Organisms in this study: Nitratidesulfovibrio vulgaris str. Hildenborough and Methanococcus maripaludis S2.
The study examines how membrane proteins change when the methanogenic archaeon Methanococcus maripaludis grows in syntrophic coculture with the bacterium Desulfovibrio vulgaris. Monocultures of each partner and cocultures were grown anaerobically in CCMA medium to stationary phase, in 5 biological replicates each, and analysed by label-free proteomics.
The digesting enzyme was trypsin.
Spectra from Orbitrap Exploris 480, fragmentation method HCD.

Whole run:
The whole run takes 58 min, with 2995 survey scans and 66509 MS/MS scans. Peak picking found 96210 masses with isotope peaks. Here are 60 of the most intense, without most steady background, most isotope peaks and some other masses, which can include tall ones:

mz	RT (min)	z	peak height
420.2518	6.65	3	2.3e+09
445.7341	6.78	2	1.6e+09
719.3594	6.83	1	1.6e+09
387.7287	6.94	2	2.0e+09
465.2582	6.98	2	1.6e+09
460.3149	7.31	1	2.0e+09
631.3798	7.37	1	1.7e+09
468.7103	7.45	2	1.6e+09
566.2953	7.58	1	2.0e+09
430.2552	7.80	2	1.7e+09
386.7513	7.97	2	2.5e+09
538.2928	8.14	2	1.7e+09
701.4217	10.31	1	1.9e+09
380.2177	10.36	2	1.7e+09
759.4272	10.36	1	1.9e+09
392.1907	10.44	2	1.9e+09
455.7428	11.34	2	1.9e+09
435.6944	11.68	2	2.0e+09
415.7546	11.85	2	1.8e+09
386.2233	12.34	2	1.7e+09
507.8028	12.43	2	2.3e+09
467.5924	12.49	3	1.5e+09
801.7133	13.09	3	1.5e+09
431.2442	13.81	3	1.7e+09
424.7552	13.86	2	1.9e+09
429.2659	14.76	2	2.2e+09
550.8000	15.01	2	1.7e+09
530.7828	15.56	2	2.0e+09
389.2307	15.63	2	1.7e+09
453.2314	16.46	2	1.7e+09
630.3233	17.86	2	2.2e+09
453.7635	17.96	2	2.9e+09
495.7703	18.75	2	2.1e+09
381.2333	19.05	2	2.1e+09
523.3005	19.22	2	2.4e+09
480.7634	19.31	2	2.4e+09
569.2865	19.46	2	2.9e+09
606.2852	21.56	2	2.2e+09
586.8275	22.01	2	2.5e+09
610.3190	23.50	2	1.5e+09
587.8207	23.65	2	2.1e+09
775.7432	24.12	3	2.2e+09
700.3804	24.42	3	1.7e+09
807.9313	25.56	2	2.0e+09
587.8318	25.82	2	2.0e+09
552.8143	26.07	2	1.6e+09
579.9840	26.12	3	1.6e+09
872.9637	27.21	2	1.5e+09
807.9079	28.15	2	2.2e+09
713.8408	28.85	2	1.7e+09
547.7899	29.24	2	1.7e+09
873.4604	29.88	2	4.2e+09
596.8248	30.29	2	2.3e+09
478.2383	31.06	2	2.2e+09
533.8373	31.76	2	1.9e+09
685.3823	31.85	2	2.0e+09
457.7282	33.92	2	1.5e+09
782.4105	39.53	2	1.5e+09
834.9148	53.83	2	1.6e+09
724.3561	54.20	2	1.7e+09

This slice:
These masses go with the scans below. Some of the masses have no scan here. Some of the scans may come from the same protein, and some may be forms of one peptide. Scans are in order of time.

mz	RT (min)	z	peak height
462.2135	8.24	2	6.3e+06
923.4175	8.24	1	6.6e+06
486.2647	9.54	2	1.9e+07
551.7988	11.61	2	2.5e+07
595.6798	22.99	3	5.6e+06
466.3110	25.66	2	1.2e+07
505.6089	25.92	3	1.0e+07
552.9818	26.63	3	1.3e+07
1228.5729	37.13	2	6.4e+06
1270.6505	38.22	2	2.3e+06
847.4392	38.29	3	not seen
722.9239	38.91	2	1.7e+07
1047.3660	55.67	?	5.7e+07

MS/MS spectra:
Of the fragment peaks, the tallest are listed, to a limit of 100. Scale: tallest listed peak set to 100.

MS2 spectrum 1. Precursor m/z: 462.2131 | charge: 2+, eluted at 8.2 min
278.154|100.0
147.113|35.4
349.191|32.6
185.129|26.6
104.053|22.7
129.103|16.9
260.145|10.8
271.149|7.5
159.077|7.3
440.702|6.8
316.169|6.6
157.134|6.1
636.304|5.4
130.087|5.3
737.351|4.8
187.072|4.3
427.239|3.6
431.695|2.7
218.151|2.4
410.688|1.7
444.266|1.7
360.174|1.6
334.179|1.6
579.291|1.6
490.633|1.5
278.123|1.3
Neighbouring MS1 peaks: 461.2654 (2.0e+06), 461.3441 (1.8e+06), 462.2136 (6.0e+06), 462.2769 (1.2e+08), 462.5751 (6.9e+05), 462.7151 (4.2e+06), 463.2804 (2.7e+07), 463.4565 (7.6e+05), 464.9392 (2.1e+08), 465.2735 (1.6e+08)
Call: DATGTMEAK (98%)
Matched peaks:
- 147.11: y1
- 104.05: imm M
- 129.10: y1-18
- 159.08: a2
- 636.30: y6
- 130.09: y1-17
- 737.35: y7
- 187.07: b2
- 218.15: y2
- 360.17: y7-18^2+

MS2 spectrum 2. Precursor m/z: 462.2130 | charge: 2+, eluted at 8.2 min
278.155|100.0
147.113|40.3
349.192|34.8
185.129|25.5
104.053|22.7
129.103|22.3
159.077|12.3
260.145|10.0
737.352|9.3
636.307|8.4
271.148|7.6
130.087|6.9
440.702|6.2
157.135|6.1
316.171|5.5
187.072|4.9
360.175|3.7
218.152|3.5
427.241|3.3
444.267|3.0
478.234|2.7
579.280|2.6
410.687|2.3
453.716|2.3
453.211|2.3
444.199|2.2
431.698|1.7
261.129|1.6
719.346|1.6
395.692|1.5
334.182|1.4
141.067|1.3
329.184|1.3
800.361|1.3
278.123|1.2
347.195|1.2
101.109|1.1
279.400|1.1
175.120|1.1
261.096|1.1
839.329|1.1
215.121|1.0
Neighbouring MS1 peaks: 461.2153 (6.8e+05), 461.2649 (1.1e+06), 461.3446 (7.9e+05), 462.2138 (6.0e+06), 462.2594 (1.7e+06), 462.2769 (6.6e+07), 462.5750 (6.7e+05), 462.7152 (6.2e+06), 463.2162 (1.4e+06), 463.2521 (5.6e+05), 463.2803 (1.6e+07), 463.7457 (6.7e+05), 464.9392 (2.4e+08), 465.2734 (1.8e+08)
The same precursor as scan 1 and at about the same time. The peaks in common include scan 1's b2, y1, y2, y6 and y7.
Call: DATGTMEAK (99%)
Matched peaks:
- 147.11: y1
- 104.05: imm M
- 129.10: y1-18
- 159.08: a2
- 737.35: y7
- 636.31: y6
- 130.09: y1-17
- 187.07: b2
- 360.18: y7-18^2+
- 218.15: y2
- 478.23: y4
- 579.28: y5
- 453.72: precursor-18^2+ iso1
- 453.21: precursor-18^2+
- 719.35: y7-18
- 395.69: y8-18^2+
- 329.18: y3-18
- 347.20: y3
- 101.11: imm K

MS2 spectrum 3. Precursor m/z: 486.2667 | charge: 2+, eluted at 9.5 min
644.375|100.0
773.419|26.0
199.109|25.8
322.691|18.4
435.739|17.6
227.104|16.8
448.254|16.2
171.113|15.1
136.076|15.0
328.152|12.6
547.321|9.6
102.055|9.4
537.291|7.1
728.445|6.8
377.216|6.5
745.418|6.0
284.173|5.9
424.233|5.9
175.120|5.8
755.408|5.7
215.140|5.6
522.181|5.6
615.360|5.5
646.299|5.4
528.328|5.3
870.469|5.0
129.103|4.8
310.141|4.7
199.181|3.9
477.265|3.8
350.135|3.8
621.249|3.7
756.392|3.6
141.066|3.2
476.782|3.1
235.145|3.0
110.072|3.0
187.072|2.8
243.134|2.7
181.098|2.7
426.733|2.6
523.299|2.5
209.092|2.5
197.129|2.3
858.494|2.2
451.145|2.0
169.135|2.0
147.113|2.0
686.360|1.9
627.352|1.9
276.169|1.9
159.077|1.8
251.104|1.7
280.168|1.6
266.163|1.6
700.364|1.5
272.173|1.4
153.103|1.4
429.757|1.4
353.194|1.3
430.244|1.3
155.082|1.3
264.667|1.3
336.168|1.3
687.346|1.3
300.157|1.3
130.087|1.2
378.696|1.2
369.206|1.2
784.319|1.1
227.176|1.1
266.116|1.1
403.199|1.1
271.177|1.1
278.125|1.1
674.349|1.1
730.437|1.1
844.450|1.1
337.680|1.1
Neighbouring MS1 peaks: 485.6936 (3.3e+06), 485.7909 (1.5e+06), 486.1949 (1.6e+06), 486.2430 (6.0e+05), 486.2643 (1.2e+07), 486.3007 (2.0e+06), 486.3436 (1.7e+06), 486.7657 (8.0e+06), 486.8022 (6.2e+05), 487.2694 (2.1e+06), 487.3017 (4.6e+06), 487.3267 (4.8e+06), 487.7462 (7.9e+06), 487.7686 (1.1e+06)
Call: TPEPVATTR (99%)
Matched peaks:
- 644.38: y6
- 773.42: y7
- 199.11: b2
- 322.69: y6^2+
- 435.74: y8^2+
- 227.10: int. PE
- 448.25: y4
- 171.11: a2
- 328.15: b3
- 547.32: y5
- 102.06: imm E
- 377.22: y3
- 175.12: y1
- 755.41: y7-18
- 870.47: y8
- 310.14: b3-18
- 756.39: y7-17
- 181.10: b2-18
- 426.73: y8-18^2+
- 209.09: int. PE-18
- 197.13: int. PV
- 169.14: int. PV-28
- 627.35: y6-17
- 276.17: y2
- 430.24: y4-18
- 300.16: a3
- 378.70: y7-17^2+

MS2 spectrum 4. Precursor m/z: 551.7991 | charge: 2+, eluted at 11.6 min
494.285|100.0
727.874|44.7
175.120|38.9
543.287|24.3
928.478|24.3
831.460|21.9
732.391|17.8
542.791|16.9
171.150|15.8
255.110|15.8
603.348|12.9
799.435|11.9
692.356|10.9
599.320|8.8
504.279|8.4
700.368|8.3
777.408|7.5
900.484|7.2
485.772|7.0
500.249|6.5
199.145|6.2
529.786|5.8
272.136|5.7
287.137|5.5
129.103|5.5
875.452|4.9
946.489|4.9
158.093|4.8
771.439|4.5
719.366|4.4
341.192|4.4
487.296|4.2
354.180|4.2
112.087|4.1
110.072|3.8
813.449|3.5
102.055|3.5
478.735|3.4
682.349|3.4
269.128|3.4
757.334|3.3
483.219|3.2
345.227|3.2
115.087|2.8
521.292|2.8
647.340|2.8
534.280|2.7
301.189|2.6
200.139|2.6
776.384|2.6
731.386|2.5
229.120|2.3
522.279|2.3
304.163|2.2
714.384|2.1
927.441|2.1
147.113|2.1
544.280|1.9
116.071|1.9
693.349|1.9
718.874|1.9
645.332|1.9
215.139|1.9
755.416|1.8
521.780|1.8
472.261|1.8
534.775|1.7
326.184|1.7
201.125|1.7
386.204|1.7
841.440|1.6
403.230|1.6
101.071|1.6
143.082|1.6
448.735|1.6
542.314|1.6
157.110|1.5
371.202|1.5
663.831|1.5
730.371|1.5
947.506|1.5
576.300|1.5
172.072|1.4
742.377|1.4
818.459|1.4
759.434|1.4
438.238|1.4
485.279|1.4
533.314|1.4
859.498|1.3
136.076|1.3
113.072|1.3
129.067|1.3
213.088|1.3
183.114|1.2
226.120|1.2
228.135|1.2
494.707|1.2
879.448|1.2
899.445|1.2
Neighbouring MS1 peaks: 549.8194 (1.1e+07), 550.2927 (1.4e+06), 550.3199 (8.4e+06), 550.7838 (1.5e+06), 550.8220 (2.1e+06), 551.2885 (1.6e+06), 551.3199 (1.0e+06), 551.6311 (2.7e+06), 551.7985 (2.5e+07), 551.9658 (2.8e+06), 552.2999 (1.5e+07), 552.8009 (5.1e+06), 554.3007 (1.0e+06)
Call: DRVEVTVER (99%)
Matched peaks:
- 494.29: y8^2+
- 175.12: y1
- 543.29: precursor-17^2+
- 928.48: b8
- 831.46: y7
- 732.39: y6
- 542.79: precursor-18^2+
- 255.11: b2-17
- 603.35: y5
- 799.44: b7
- 599.32: b5
- 504.28: y4
- 700.37: b6
- 900.48: a8
- 485.77: y8-17^2+
- 500.25: b4
- 272.14: b2
- 287.14: y2-17
- 158.09: y1-17
- 771.44: a7
- 354.18: b3-17
- 112.09: imm R-17
- 813.45: y7-18
- 102.06: imm E
- 682.35: b6-18
- 483.22: b4-17
- 229.12: int. VE
- 304.16: y2
- 714.38: y6-18
- 201.13: int. VT
- 386.20: y3-17
- 403.23: y3
- 157.11: y1-18
- 371.20: b3
- 485.28: y8-18^2+
- 183.11: int. VT-18

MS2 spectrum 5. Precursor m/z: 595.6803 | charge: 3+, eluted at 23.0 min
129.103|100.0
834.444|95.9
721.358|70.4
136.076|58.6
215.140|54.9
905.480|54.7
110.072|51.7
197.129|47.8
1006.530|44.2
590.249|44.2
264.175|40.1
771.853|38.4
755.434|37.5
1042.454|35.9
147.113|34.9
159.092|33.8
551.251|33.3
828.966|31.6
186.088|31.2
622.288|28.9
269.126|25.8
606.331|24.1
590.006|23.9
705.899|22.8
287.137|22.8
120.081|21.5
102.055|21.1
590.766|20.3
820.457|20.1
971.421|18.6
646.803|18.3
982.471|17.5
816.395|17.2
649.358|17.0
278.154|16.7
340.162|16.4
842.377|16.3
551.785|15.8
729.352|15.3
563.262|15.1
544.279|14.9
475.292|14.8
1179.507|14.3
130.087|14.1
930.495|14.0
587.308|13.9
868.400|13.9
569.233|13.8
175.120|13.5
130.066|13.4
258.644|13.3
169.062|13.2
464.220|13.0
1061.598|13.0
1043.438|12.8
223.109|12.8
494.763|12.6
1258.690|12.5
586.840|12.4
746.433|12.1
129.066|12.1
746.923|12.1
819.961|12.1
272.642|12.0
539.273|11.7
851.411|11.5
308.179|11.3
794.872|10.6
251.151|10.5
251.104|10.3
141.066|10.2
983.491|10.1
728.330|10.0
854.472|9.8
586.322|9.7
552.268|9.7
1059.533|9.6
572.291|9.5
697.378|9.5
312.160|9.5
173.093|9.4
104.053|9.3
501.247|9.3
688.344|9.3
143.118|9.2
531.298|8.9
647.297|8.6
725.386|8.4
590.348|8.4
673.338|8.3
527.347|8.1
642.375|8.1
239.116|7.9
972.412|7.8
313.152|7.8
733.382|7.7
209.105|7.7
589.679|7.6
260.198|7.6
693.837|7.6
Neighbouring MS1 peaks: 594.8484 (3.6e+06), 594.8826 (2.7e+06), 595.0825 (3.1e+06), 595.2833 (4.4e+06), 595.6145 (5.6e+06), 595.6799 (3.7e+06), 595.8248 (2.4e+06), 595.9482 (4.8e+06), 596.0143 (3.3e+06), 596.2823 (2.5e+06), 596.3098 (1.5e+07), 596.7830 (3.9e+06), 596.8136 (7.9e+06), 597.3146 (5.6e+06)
Call: KFVLGVLRDDDVRPR (99%)
Matched peaks:
- 264.18: y4^2+
- 755.43: y13^2+
- 828.97: y14^2+
- 590.01: precursor-17^3+
- 705.90: y12^2+
- 120.08: imm F
- 820.46: y14-17^2+
- 649.36: y11^2+
- 175.12: y1
- 1258.69: b11
- 746.43: y13-18^2+
- 746.92: y13-17^2+
- 819.96: y14-18^2+
- 697.38: y12-17^2+
- 527.35: y4
- 642.38: y5
- 589.68: precursor-18^3+
Apparently also in the isolation window: ANTALDMTNLK/2 at m/z 596.31, with y1 147.11, b2 186.09, y2 260.20, b3 287.14, y4 475.29, y5 606.33, y6 721.36, y7 834.44, y8 905.48, y9 1006.53

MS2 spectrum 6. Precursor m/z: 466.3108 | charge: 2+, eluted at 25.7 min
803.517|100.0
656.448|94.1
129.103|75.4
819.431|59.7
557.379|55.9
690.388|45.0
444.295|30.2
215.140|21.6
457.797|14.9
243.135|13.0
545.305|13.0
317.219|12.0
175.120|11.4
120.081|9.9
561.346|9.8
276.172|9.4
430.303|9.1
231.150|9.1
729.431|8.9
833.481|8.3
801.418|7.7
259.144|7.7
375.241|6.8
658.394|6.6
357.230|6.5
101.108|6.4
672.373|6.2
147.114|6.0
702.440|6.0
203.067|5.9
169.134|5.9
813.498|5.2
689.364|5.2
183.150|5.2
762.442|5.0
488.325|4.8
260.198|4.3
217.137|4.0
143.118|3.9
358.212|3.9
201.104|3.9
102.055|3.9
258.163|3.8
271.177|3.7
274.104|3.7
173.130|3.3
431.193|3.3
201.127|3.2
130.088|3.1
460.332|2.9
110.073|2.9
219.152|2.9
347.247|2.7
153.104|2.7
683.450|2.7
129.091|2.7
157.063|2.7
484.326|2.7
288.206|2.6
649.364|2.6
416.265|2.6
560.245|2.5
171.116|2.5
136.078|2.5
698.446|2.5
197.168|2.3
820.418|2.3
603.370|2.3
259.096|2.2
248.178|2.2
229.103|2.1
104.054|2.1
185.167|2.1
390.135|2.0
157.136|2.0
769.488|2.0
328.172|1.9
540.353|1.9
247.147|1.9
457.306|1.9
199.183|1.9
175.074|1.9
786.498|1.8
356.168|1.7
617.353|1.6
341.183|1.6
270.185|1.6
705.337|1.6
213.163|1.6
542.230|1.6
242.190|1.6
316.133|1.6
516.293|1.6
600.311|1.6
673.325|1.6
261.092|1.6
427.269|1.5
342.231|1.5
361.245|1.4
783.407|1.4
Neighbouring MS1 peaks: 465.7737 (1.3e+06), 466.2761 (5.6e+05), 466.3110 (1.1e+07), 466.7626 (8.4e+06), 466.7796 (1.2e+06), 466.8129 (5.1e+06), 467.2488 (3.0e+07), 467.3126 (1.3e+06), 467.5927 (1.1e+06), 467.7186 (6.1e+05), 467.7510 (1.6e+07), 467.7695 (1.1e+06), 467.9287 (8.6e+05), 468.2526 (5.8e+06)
Call: KFVLGVLR (99%)
Matched peaks:
- 803.52: y7
- 656.45: y6
- 557.38: y5
- 444.30: y4
- 457.80: precursor-17^2+
- 175.12: y1
- 120.08: imm F
- 276.17: b2
- 259.14: b2-17
- 375.24: b3
- 357.23: b3-18
- 101.11: a1
- 488.33: b4
- 358.21: b3-17
- 258.16: b2-18
- 271.18: y2-17
- 460.33: a4
- 347.25: a3
- 288.21: y2
- 248.18: a2
- 185.17: int. VL-28
- 540.35: y5-17
- 247.15: int. FV
- 457.31: precursor-18^2+
- 213.16: int. VL
- 427.27: y4-17

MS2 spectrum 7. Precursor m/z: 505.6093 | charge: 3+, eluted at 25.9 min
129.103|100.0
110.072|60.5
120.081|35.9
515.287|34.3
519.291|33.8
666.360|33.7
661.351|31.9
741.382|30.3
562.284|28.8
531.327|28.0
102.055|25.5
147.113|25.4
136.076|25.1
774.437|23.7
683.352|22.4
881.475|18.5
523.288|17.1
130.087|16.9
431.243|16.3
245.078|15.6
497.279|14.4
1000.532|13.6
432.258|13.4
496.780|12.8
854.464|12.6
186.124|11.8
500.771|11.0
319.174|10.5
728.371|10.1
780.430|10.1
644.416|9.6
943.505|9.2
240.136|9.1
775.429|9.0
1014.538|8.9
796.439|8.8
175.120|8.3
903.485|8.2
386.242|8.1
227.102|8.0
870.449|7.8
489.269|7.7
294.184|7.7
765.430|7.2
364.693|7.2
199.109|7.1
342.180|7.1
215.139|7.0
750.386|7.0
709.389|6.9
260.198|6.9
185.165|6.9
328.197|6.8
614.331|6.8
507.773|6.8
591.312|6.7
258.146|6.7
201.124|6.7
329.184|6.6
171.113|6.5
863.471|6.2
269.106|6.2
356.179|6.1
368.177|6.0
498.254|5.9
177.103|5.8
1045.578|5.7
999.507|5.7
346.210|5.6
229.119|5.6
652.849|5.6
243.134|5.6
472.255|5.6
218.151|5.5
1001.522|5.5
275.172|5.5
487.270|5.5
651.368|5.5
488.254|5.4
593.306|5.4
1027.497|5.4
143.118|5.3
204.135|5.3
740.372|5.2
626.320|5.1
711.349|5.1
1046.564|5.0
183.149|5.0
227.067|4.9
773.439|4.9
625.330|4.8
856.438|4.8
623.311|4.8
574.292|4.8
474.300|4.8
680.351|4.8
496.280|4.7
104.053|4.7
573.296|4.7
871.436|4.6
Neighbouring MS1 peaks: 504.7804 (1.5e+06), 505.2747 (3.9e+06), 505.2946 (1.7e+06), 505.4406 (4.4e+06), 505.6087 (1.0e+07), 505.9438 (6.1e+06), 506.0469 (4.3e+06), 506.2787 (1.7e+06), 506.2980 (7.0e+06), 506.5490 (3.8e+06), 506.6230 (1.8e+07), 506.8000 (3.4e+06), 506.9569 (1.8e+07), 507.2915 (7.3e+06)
Call: KSGLEPELVMHFK (99%)
Matched peaks:
- 129.10: y1-18
- 110.07: imm H
- 120.08: imm F
- 515.29: b5
- 661.35: y5
- 741.38: b7
- 562.28: y4
- 102.06: imm E
- 147.11: y1
- 774.44: y6
- 130.09: y1-17
- 431.24: y3
- 497.28: b5-18
- 1000.53: y8
- 854.46: b8
- 500.77: y8^2+
- 903.49: y7
- 386.24: b4
- 294.18: y2
- 199.11: b2-17
- 258.15: b5^2+
- 368.18: int. VMH
- 498.25: b5-17
- 104.05: imm M
Apparently also in the isolation window: KTEFPFIK/2 at m/z 505.29, with y2 260.20, b6 750.39, y6 780.43, b7 863.47, y7 881.48

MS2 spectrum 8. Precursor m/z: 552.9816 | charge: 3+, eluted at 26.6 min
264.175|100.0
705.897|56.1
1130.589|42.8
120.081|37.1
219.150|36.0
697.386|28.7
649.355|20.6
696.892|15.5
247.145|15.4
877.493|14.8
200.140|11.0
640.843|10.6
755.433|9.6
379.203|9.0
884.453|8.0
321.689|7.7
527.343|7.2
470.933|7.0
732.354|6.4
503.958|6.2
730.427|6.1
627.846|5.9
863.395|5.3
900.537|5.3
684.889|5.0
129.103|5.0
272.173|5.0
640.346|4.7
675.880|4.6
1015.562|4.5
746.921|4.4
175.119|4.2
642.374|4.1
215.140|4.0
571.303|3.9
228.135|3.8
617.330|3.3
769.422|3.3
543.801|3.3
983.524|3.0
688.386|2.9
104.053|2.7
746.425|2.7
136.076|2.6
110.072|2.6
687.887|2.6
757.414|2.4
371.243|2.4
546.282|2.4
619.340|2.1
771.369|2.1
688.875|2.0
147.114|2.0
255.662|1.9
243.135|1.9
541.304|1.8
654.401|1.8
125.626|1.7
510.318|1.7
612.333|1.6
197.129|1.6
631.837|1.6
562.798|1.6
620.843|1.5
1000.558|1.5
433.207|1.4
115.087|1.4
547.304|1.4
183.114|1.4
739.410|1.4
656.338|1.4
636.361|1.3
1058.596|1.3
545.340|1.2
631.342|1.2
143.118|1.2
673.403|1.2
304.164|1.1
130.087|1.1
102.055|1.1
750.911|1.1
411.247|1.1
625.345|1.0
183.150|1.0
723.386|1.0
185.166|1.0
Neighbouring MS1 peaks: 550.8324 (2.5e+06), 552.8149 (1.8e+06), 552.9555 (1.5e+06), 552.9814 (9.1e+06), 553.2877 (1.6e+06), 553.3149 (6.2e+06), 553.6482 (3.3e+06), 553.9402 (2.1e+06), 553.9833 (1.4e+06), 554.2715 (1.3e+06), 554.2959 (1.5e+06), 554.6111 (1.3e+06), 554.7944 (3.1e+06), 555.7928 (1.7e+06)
Relative to scan 5, this peptide measures about 128.10 Da lighter. The peaks in common include scan 5's y1, y4, y4^2+, y5, y11^2+, y12^2+ and y13^2+. Moved by the same mass: scan 5's b11 to 1130.59 (b10 here).
Call: FVLGVLRDDDVRPR (99%)
Matched peaks:
- 264.18: y4^2+
- 705.90: y12^2+
- 1130.59: b10
- 120.08: imm F
- 219.15: a2
- 697.39: y12-17^2+
- 649.36: y11^2+
- 696.89: y12-18^2+
- 247.15: b2
- 640.84: y11-17^2+
- 755.43: y13^2+
- 379.20: y6^2+
- 321.69: y5^2+
- 527.34: y4
- 470.93: y12^3+
- 503.96: y13^3+
- 900.54: b8
- 272.17: y2
- 640.35: y11-18^2+
- 1015.56: b9
- 746.92: y13-17^2+
- 175.12: y1
- 642.37: y5
- 746.43: y13-18^2+
- 255.66: y4-17^2+
- 510.32: y4-17
- 612.33: y10-17^2+
- 562.80: y9-17^2+
- 620.84: y10^2+
- 547.30: precursor-17^3+
- 411.25: y3-17
- 625.35: y5-17
Apparently also in the isolation window: NIFGQTVAVR/2 at m/z 552.82, with b2 228.14, y5 545.34, y6 673.40, y7 730.43, y8 877.49

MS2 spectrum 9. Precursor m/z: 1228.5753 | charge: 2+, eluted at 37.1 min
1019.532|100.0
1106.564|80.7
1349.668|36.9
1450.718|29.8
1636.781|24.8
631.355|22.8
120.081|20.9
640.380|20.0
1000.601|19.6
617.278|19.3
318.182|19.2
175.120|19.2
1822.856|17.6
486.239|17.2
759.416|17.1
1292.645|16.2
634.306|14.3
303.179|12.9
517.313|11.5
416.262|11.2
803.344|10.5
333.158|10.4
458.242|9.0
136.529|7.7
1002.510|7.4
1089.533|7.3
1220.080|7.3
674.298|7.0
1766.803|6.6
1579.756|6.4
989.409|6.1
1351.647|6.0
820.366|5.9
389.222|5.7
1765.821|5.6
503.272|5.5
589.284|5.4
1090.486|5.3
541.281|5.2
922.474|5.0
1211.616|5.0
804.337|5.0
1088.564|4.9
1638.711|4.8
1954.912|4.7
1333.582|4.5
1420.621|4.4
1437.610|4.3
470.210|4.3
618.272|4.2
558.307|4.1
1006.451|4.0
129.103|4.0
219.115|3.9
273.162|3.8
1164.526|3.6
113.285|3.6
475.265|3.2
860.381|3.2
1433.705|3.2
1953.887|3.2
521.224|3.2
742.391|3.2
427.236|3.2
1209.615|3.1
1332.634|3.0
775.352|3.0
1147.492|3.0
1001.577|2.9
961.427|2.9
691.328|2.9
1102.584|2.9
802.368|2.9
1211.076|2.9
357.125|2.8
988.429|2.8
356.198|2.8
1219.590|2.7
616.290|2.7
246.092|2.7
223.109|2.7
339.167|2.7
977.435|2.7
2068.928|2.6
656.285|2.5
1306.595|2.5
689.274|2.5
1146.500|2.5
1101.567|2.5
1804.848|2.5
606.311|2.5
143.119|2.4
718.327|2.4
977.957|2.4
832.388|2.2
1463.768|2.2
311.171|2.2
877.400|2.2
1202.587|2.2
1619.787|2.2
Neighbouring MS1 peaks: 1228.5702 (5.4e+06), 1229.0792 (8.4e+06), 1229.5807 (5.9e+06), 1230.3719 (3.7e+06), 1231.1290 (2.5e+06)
Call: GLFANMGEGETGWSPYQNTLQR (99%)
Matched peaks:
- 1019.53: y8
- 1106.56: y9
- 1349.67: y11
- 1450.72: y12
- 1636.78: y14
- 631.36: y5
- 120.08: imm F
- 617.28: b6-17
- 318.18: b3
- 175.12: y1
- 1822.86: y16
- 486.24: b5-17
- 759.42: y6
- 1292.65: y10
- 634.31: b6
- 303.18: y2
- 517.31: y4
- 416.26: y3
- 803.34: b8-17
- 333.16: int. FAN
- 1002.51: y8-17
- 1089.53: y9-17
- 674.30: b7-17
- 1579.76: y13
- 989.41: b10-17
- 820.37: b8
- 389.22: b4
- 1765.82: y15
- 922.47: y7
- 1088.56: y9-18
- 1437.61: b14
- 219.12: int. FA
- 1953.89: y17
- 742.39: y6-17
- 1332.63: y11-17
- 691.33: b7
- 802.37: b8-18
- 988.43: b10-18
- 616.29: b6-18
- 246.09: int. NM
- 977.44: y17^2+
- 1146.50: b12-18
- 1804.85: y16-18
- 606.31: a6
- 143.12: a2
- 877.40: b9

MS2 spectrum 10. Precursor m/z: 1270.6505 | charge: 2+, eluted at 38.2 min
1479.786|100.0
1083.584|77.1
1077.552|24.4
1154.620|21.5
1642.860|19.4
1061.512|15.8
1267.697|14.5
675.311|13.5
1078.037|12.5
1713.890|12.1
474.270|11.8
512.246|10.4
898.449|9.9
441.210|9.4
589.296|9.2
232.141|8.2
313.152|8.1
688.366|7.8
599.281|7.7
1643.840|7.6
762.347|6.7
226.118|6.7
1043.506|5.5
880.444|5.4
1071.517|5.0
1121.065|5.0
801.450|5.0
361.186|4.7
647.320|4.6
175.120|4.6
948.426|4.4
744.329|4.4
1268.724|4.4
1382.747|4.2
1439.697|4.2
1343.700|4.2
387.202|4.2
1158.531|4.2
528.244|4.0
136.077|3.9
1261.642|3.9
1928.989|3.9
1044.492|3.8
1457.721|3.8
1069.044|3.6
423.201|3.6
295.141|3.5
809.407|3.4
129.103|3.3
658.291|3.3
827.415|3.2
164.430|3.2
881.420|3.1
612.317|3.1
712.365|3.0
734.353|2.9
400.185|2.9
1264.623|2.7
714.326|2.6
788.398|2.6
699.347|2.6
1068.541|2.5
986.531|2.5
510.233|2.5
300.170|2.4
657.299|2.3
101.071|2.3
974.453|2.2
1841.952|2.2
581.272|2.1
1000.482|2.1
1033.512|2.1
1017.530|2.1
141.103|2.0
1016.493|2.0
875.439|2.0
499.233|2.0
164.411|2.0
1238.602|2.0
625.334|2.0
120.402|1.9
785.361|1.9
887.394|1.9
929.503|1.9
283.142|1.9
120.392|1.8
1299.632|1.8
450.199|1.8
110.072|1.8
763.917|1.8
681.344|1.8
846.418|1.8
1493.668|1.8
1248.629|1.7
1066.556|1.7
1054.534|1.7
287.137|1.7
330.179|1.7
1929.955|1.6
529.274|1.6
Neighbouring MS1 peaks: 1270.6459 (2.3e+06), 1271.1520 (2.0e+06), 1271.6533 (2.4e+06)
Call: IWSPQSQAYPDLAPGQIVDLEGR (99%)
Matched peaks:
- 1479.79: y14
- 1083.58: y10
- 1077.55: y20^2+
- 1154.62: y11
- 1642.86: y15
- 1061.51: b9
- 1267.70: y12
- 675.31: int. PQSQAY
- 1713.89: y16
- 474.27: y4
- 512.25: int. PQSQA
- 898.45: b8
- 441.21: int. PQSQ
- 589.30: y5
- 232.14: y2
- 313.15: int. SPQ
- 688.37: y6
- 226.12: int. PQ
- 1043.51: b9-18
- 880.44: b8-18
- 1121.07: y21^2+
- 801.45: y7
- 361.19: y3
- 175.12: y1
- 1382.75: y13
- 1439.70: b13-18
- 387.20: b3
- 136.08: imm Y
- 1261.64: precursor-18^2+
- 1928.99: y18
- 1044.49: b9-17
- 1457.72: b13
- 1069.04: y20-17^2+
- 295.14: int. SPQ-18
- 809.41: b7-18
- 827.42: b7
- 881.42: b8-17
- 612.32: b5
- 400.19: int. SPQS
- 699.35: b6
- 1068.54: y20-18^2+
- 986.53: y9
- 300.17: b2
- 101.07: imm Q
- 1841.95: y17
- 1033.51: a9
- 499.23: int. WSPQ
- 929.50: y8
- 283.14: int. PGQ
- 450.20: int. SQAY
- 681.34: b6-18
- 1066.56: y10-17
- 287.14: int. SQA

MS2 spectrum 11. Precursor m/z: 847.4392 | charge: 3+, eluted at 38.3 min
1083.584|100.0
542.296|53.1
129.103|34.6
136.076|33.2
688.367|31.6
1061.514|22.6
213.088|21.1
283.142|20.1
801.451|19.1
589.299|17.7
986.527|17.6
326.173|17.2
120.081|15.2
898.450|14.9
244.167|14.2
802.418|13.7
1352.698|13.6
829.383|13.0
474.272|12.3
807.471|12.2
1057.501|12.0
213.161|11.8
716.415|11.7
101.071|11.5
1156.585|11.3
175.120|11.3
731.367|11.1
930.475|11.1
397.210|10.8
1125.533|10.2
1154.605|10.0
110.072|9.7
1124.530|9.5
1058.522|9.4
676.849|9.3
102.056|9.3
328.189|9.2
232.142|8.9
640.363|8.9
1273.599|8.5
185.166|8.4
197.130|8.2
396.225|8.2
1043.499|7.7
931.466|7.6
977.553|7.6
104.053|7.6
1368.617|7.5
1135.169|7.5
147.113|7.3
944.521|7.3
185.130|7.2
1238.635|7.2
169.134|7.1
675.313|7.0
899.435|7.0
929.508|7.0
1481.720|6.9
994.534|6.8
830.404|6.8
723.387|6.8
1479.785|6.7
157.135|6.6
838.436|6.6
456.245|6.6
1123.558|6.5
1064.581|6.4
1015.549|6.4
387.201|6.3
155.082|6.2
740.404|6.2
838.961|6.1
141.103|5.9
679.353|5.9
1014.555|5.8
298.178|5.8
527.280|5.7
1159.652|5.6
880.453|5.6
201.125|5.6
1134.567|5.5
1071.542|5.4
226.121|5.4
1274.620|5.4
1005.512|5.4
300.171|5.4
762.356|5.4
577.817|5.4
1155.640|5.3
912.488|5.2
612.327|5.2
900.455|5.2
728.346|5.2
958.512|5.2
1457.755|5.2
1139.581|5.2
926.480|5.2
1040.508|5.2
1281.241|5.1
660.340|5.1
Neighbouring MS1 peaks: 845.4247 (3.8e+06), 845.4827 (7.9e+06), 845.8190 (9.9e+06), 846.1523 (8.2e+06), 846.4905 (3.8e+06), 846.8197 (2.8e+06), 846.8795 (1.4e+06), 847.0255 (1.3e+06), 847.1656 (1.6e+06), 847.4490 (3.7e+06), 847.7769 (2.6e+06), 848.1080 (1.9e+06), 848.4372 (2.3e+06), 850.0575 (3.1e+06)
Same neutral mass as scan 10, in a different charge state and at about the same time. The peaks in common include that scan's y5, y6, y7, y8, y9, y10, y11 and y14.
Call: IWSPQSQAYPDLAPGQIVDLEGR (99%)
Matched peaks:
- 1083.58: y10
- 542.30: y10^2+
- 136.08: imm Y
- 688.37: y6
- 1061.51: b9
- 283.14: int. PGQ
- 801.45: y7
- 589.30: y5
- 986.53: y9
- 326.17: int. PDL
- 898.45: b8
- 474.27: y4
- 101.07: imm Q
- 175.12: y1
- 397.21: int. PDLA
- 1154.61: y11
- 102.06: imm E
- 328.19: int. IVD
- 232.14: y2
- 1273.60: b11
- 396.23: int. PGQI
- 1043.50: b9-18
- 675.31: int. PQSQAY
- 929.51: y8
- 1479.79: y14
- 456.25: y8-18^2+
- 387.20: b3
- 740.40: y14^2+
- 226.12: int. APG
- 300.17: b2
- 577.82: y11^2+
- 912.49: y8-17
- 612.33: b5

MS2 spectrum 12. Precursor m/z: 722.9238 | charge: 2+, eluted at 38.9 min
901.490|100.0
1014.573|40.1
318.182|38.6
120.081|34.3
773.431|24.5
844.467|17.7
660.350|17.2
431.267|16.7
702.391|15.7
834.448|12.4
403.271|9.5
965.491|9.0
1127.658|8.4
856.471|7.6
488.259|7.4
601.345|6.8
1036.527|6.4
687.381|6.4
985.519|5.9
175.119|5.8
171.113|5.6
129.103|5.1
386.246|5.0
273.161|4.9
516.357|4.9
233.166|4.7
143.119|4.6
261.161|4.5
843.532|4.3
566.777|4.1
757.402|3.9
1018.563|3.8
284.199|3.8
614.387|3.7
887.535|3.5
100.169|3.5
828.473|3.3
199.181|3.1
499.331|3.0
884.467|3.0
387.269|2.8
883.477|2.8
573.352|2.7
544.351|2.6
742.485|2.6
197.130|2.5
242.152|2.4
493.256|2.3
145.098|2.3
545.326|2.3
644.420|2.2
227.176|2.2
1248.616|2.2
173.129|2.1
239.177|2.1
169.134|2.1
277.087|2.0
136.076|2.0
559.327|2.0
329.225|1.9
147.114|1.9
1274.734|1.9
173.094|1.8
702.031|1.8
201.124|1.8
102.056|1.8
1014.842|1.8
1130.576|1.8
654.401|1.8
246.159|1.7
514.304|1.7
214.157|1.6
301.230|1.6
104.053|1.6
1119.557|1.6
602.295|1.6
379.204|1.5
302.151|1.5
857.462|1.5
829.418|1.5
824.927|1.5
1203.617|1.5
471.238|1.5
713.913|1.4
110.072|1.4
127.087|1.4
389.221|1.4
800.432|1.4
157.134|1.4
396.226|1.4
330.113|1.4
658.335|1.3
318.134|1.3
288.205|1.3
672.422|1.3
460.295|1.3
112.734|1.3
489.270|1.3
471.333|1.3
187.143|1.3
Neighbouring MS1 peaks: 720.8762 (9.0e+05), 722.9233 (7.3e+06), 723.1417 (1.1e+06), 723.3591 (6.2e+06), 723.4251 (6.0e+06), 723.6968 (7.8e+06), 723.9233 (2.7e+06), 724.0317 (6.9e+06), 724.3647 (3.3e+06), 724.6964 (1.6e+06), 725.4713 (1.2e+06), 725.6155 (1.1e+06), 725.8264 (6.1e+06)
Call: GLFLLGAATLNQAR (99%)
Matched peaks:
- 901.49: y9
- 1014.57: y10
- 318.18: b3
- 120.08: imm F
- 773.43: y7
- 844.47: y8
- 431.27: b4
- 702.39: y6
- 403.27: a4
- 1127.66: y11
- 488.26: y4
- 601.35: y5
- 175.12: y1
- 171.11: b2
- 516.36: a5
- 233.17: int. LF-28
- 143.12: a2
- 261.16: int. LF
- 284.20: int. LLG
- 199.18: int. LL-28
- 884.47: y9-17
- 883.48: y9-18
- 544.35: b5
- 242.15: int. LGA
- 145.10: int. AT-28
- 227.18: int. LL
- 1274.73: y12
- 173.09: int. AT
- 654.40: b7-18
- 246.16: y2
- 471.24: y4-17
- 713.91: precursor-18^2+
Apparently also in the isolation window: RQFLDPVEM(ox)AMFNADVIR/3 at m/z 723.36, with y2 288.21, b5 660.35, y6 687.38, b6 757.40, y7 834.45, b7 856.47, y8 965.49, b8 985.52, y9 1036.53

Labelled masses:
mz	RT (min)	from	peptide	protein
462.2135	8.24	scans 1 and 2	DATGTMEAK	Nucleic acid-binding protein, putative (Q72A56)
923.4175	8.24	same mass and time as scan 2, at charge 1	DATGTMEAK	Nucleic acid-binding protein, putative (Q72A56)
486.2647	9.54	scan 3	TPEPVATTR	Nucleic acid-binding protein, putative (Q72A56)
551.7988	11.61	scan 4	DRVEVTVER	Nucleic acid-binding protein, putative (Q72A56)
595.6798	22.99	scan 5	KFVLGVLRDDDVRPR	Nucleic acid-binding protein, putative (Q72A56)
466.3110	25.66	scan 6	KFVLGVLR	Nucleic acid-binding protein, putative (Q72A56)
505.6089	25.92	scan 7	KSGLEPELVMHFK	Nucleic acid-binding protein, putative (Q72A56)
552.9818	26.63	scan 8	FVLGVLRDDDVRPR	Nucleic acid-binding protein, putative (Q72A56)
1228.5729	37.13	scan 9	GLFANMGEGETGWSPYQNTLQR	Nucleic acid-binding protein, putative (Q72A56)
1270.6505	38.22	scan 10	IWSPQSQAYPDLAPGQIVDLEGR	Nucleic acid-binding protein, putative (Q72A56)
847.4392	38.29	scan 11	IWSPQSQAYPDLAPGQIVDLEGR	Nucleic acid-binding protein, putative (Q72A56)
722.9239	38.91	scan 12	GLFLLGAATLNQAR	Nucleic acid-binding protein, putative (Q72A56)
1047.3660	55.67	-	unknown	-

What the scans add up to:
- Scans 1, 2, 3, 4, 5, 6, 7, 8, 9, 10, 11 and 12: 10 peptides of Nucleic acid-binding protein, putative (DVU_2141, Q72A56, Nitratidesulfovibrio vulgaris). These scans cover residues 18-31, 42-73, 79-87, 134-148, 238-250, 291-312 and 320-328 of its 345 residues.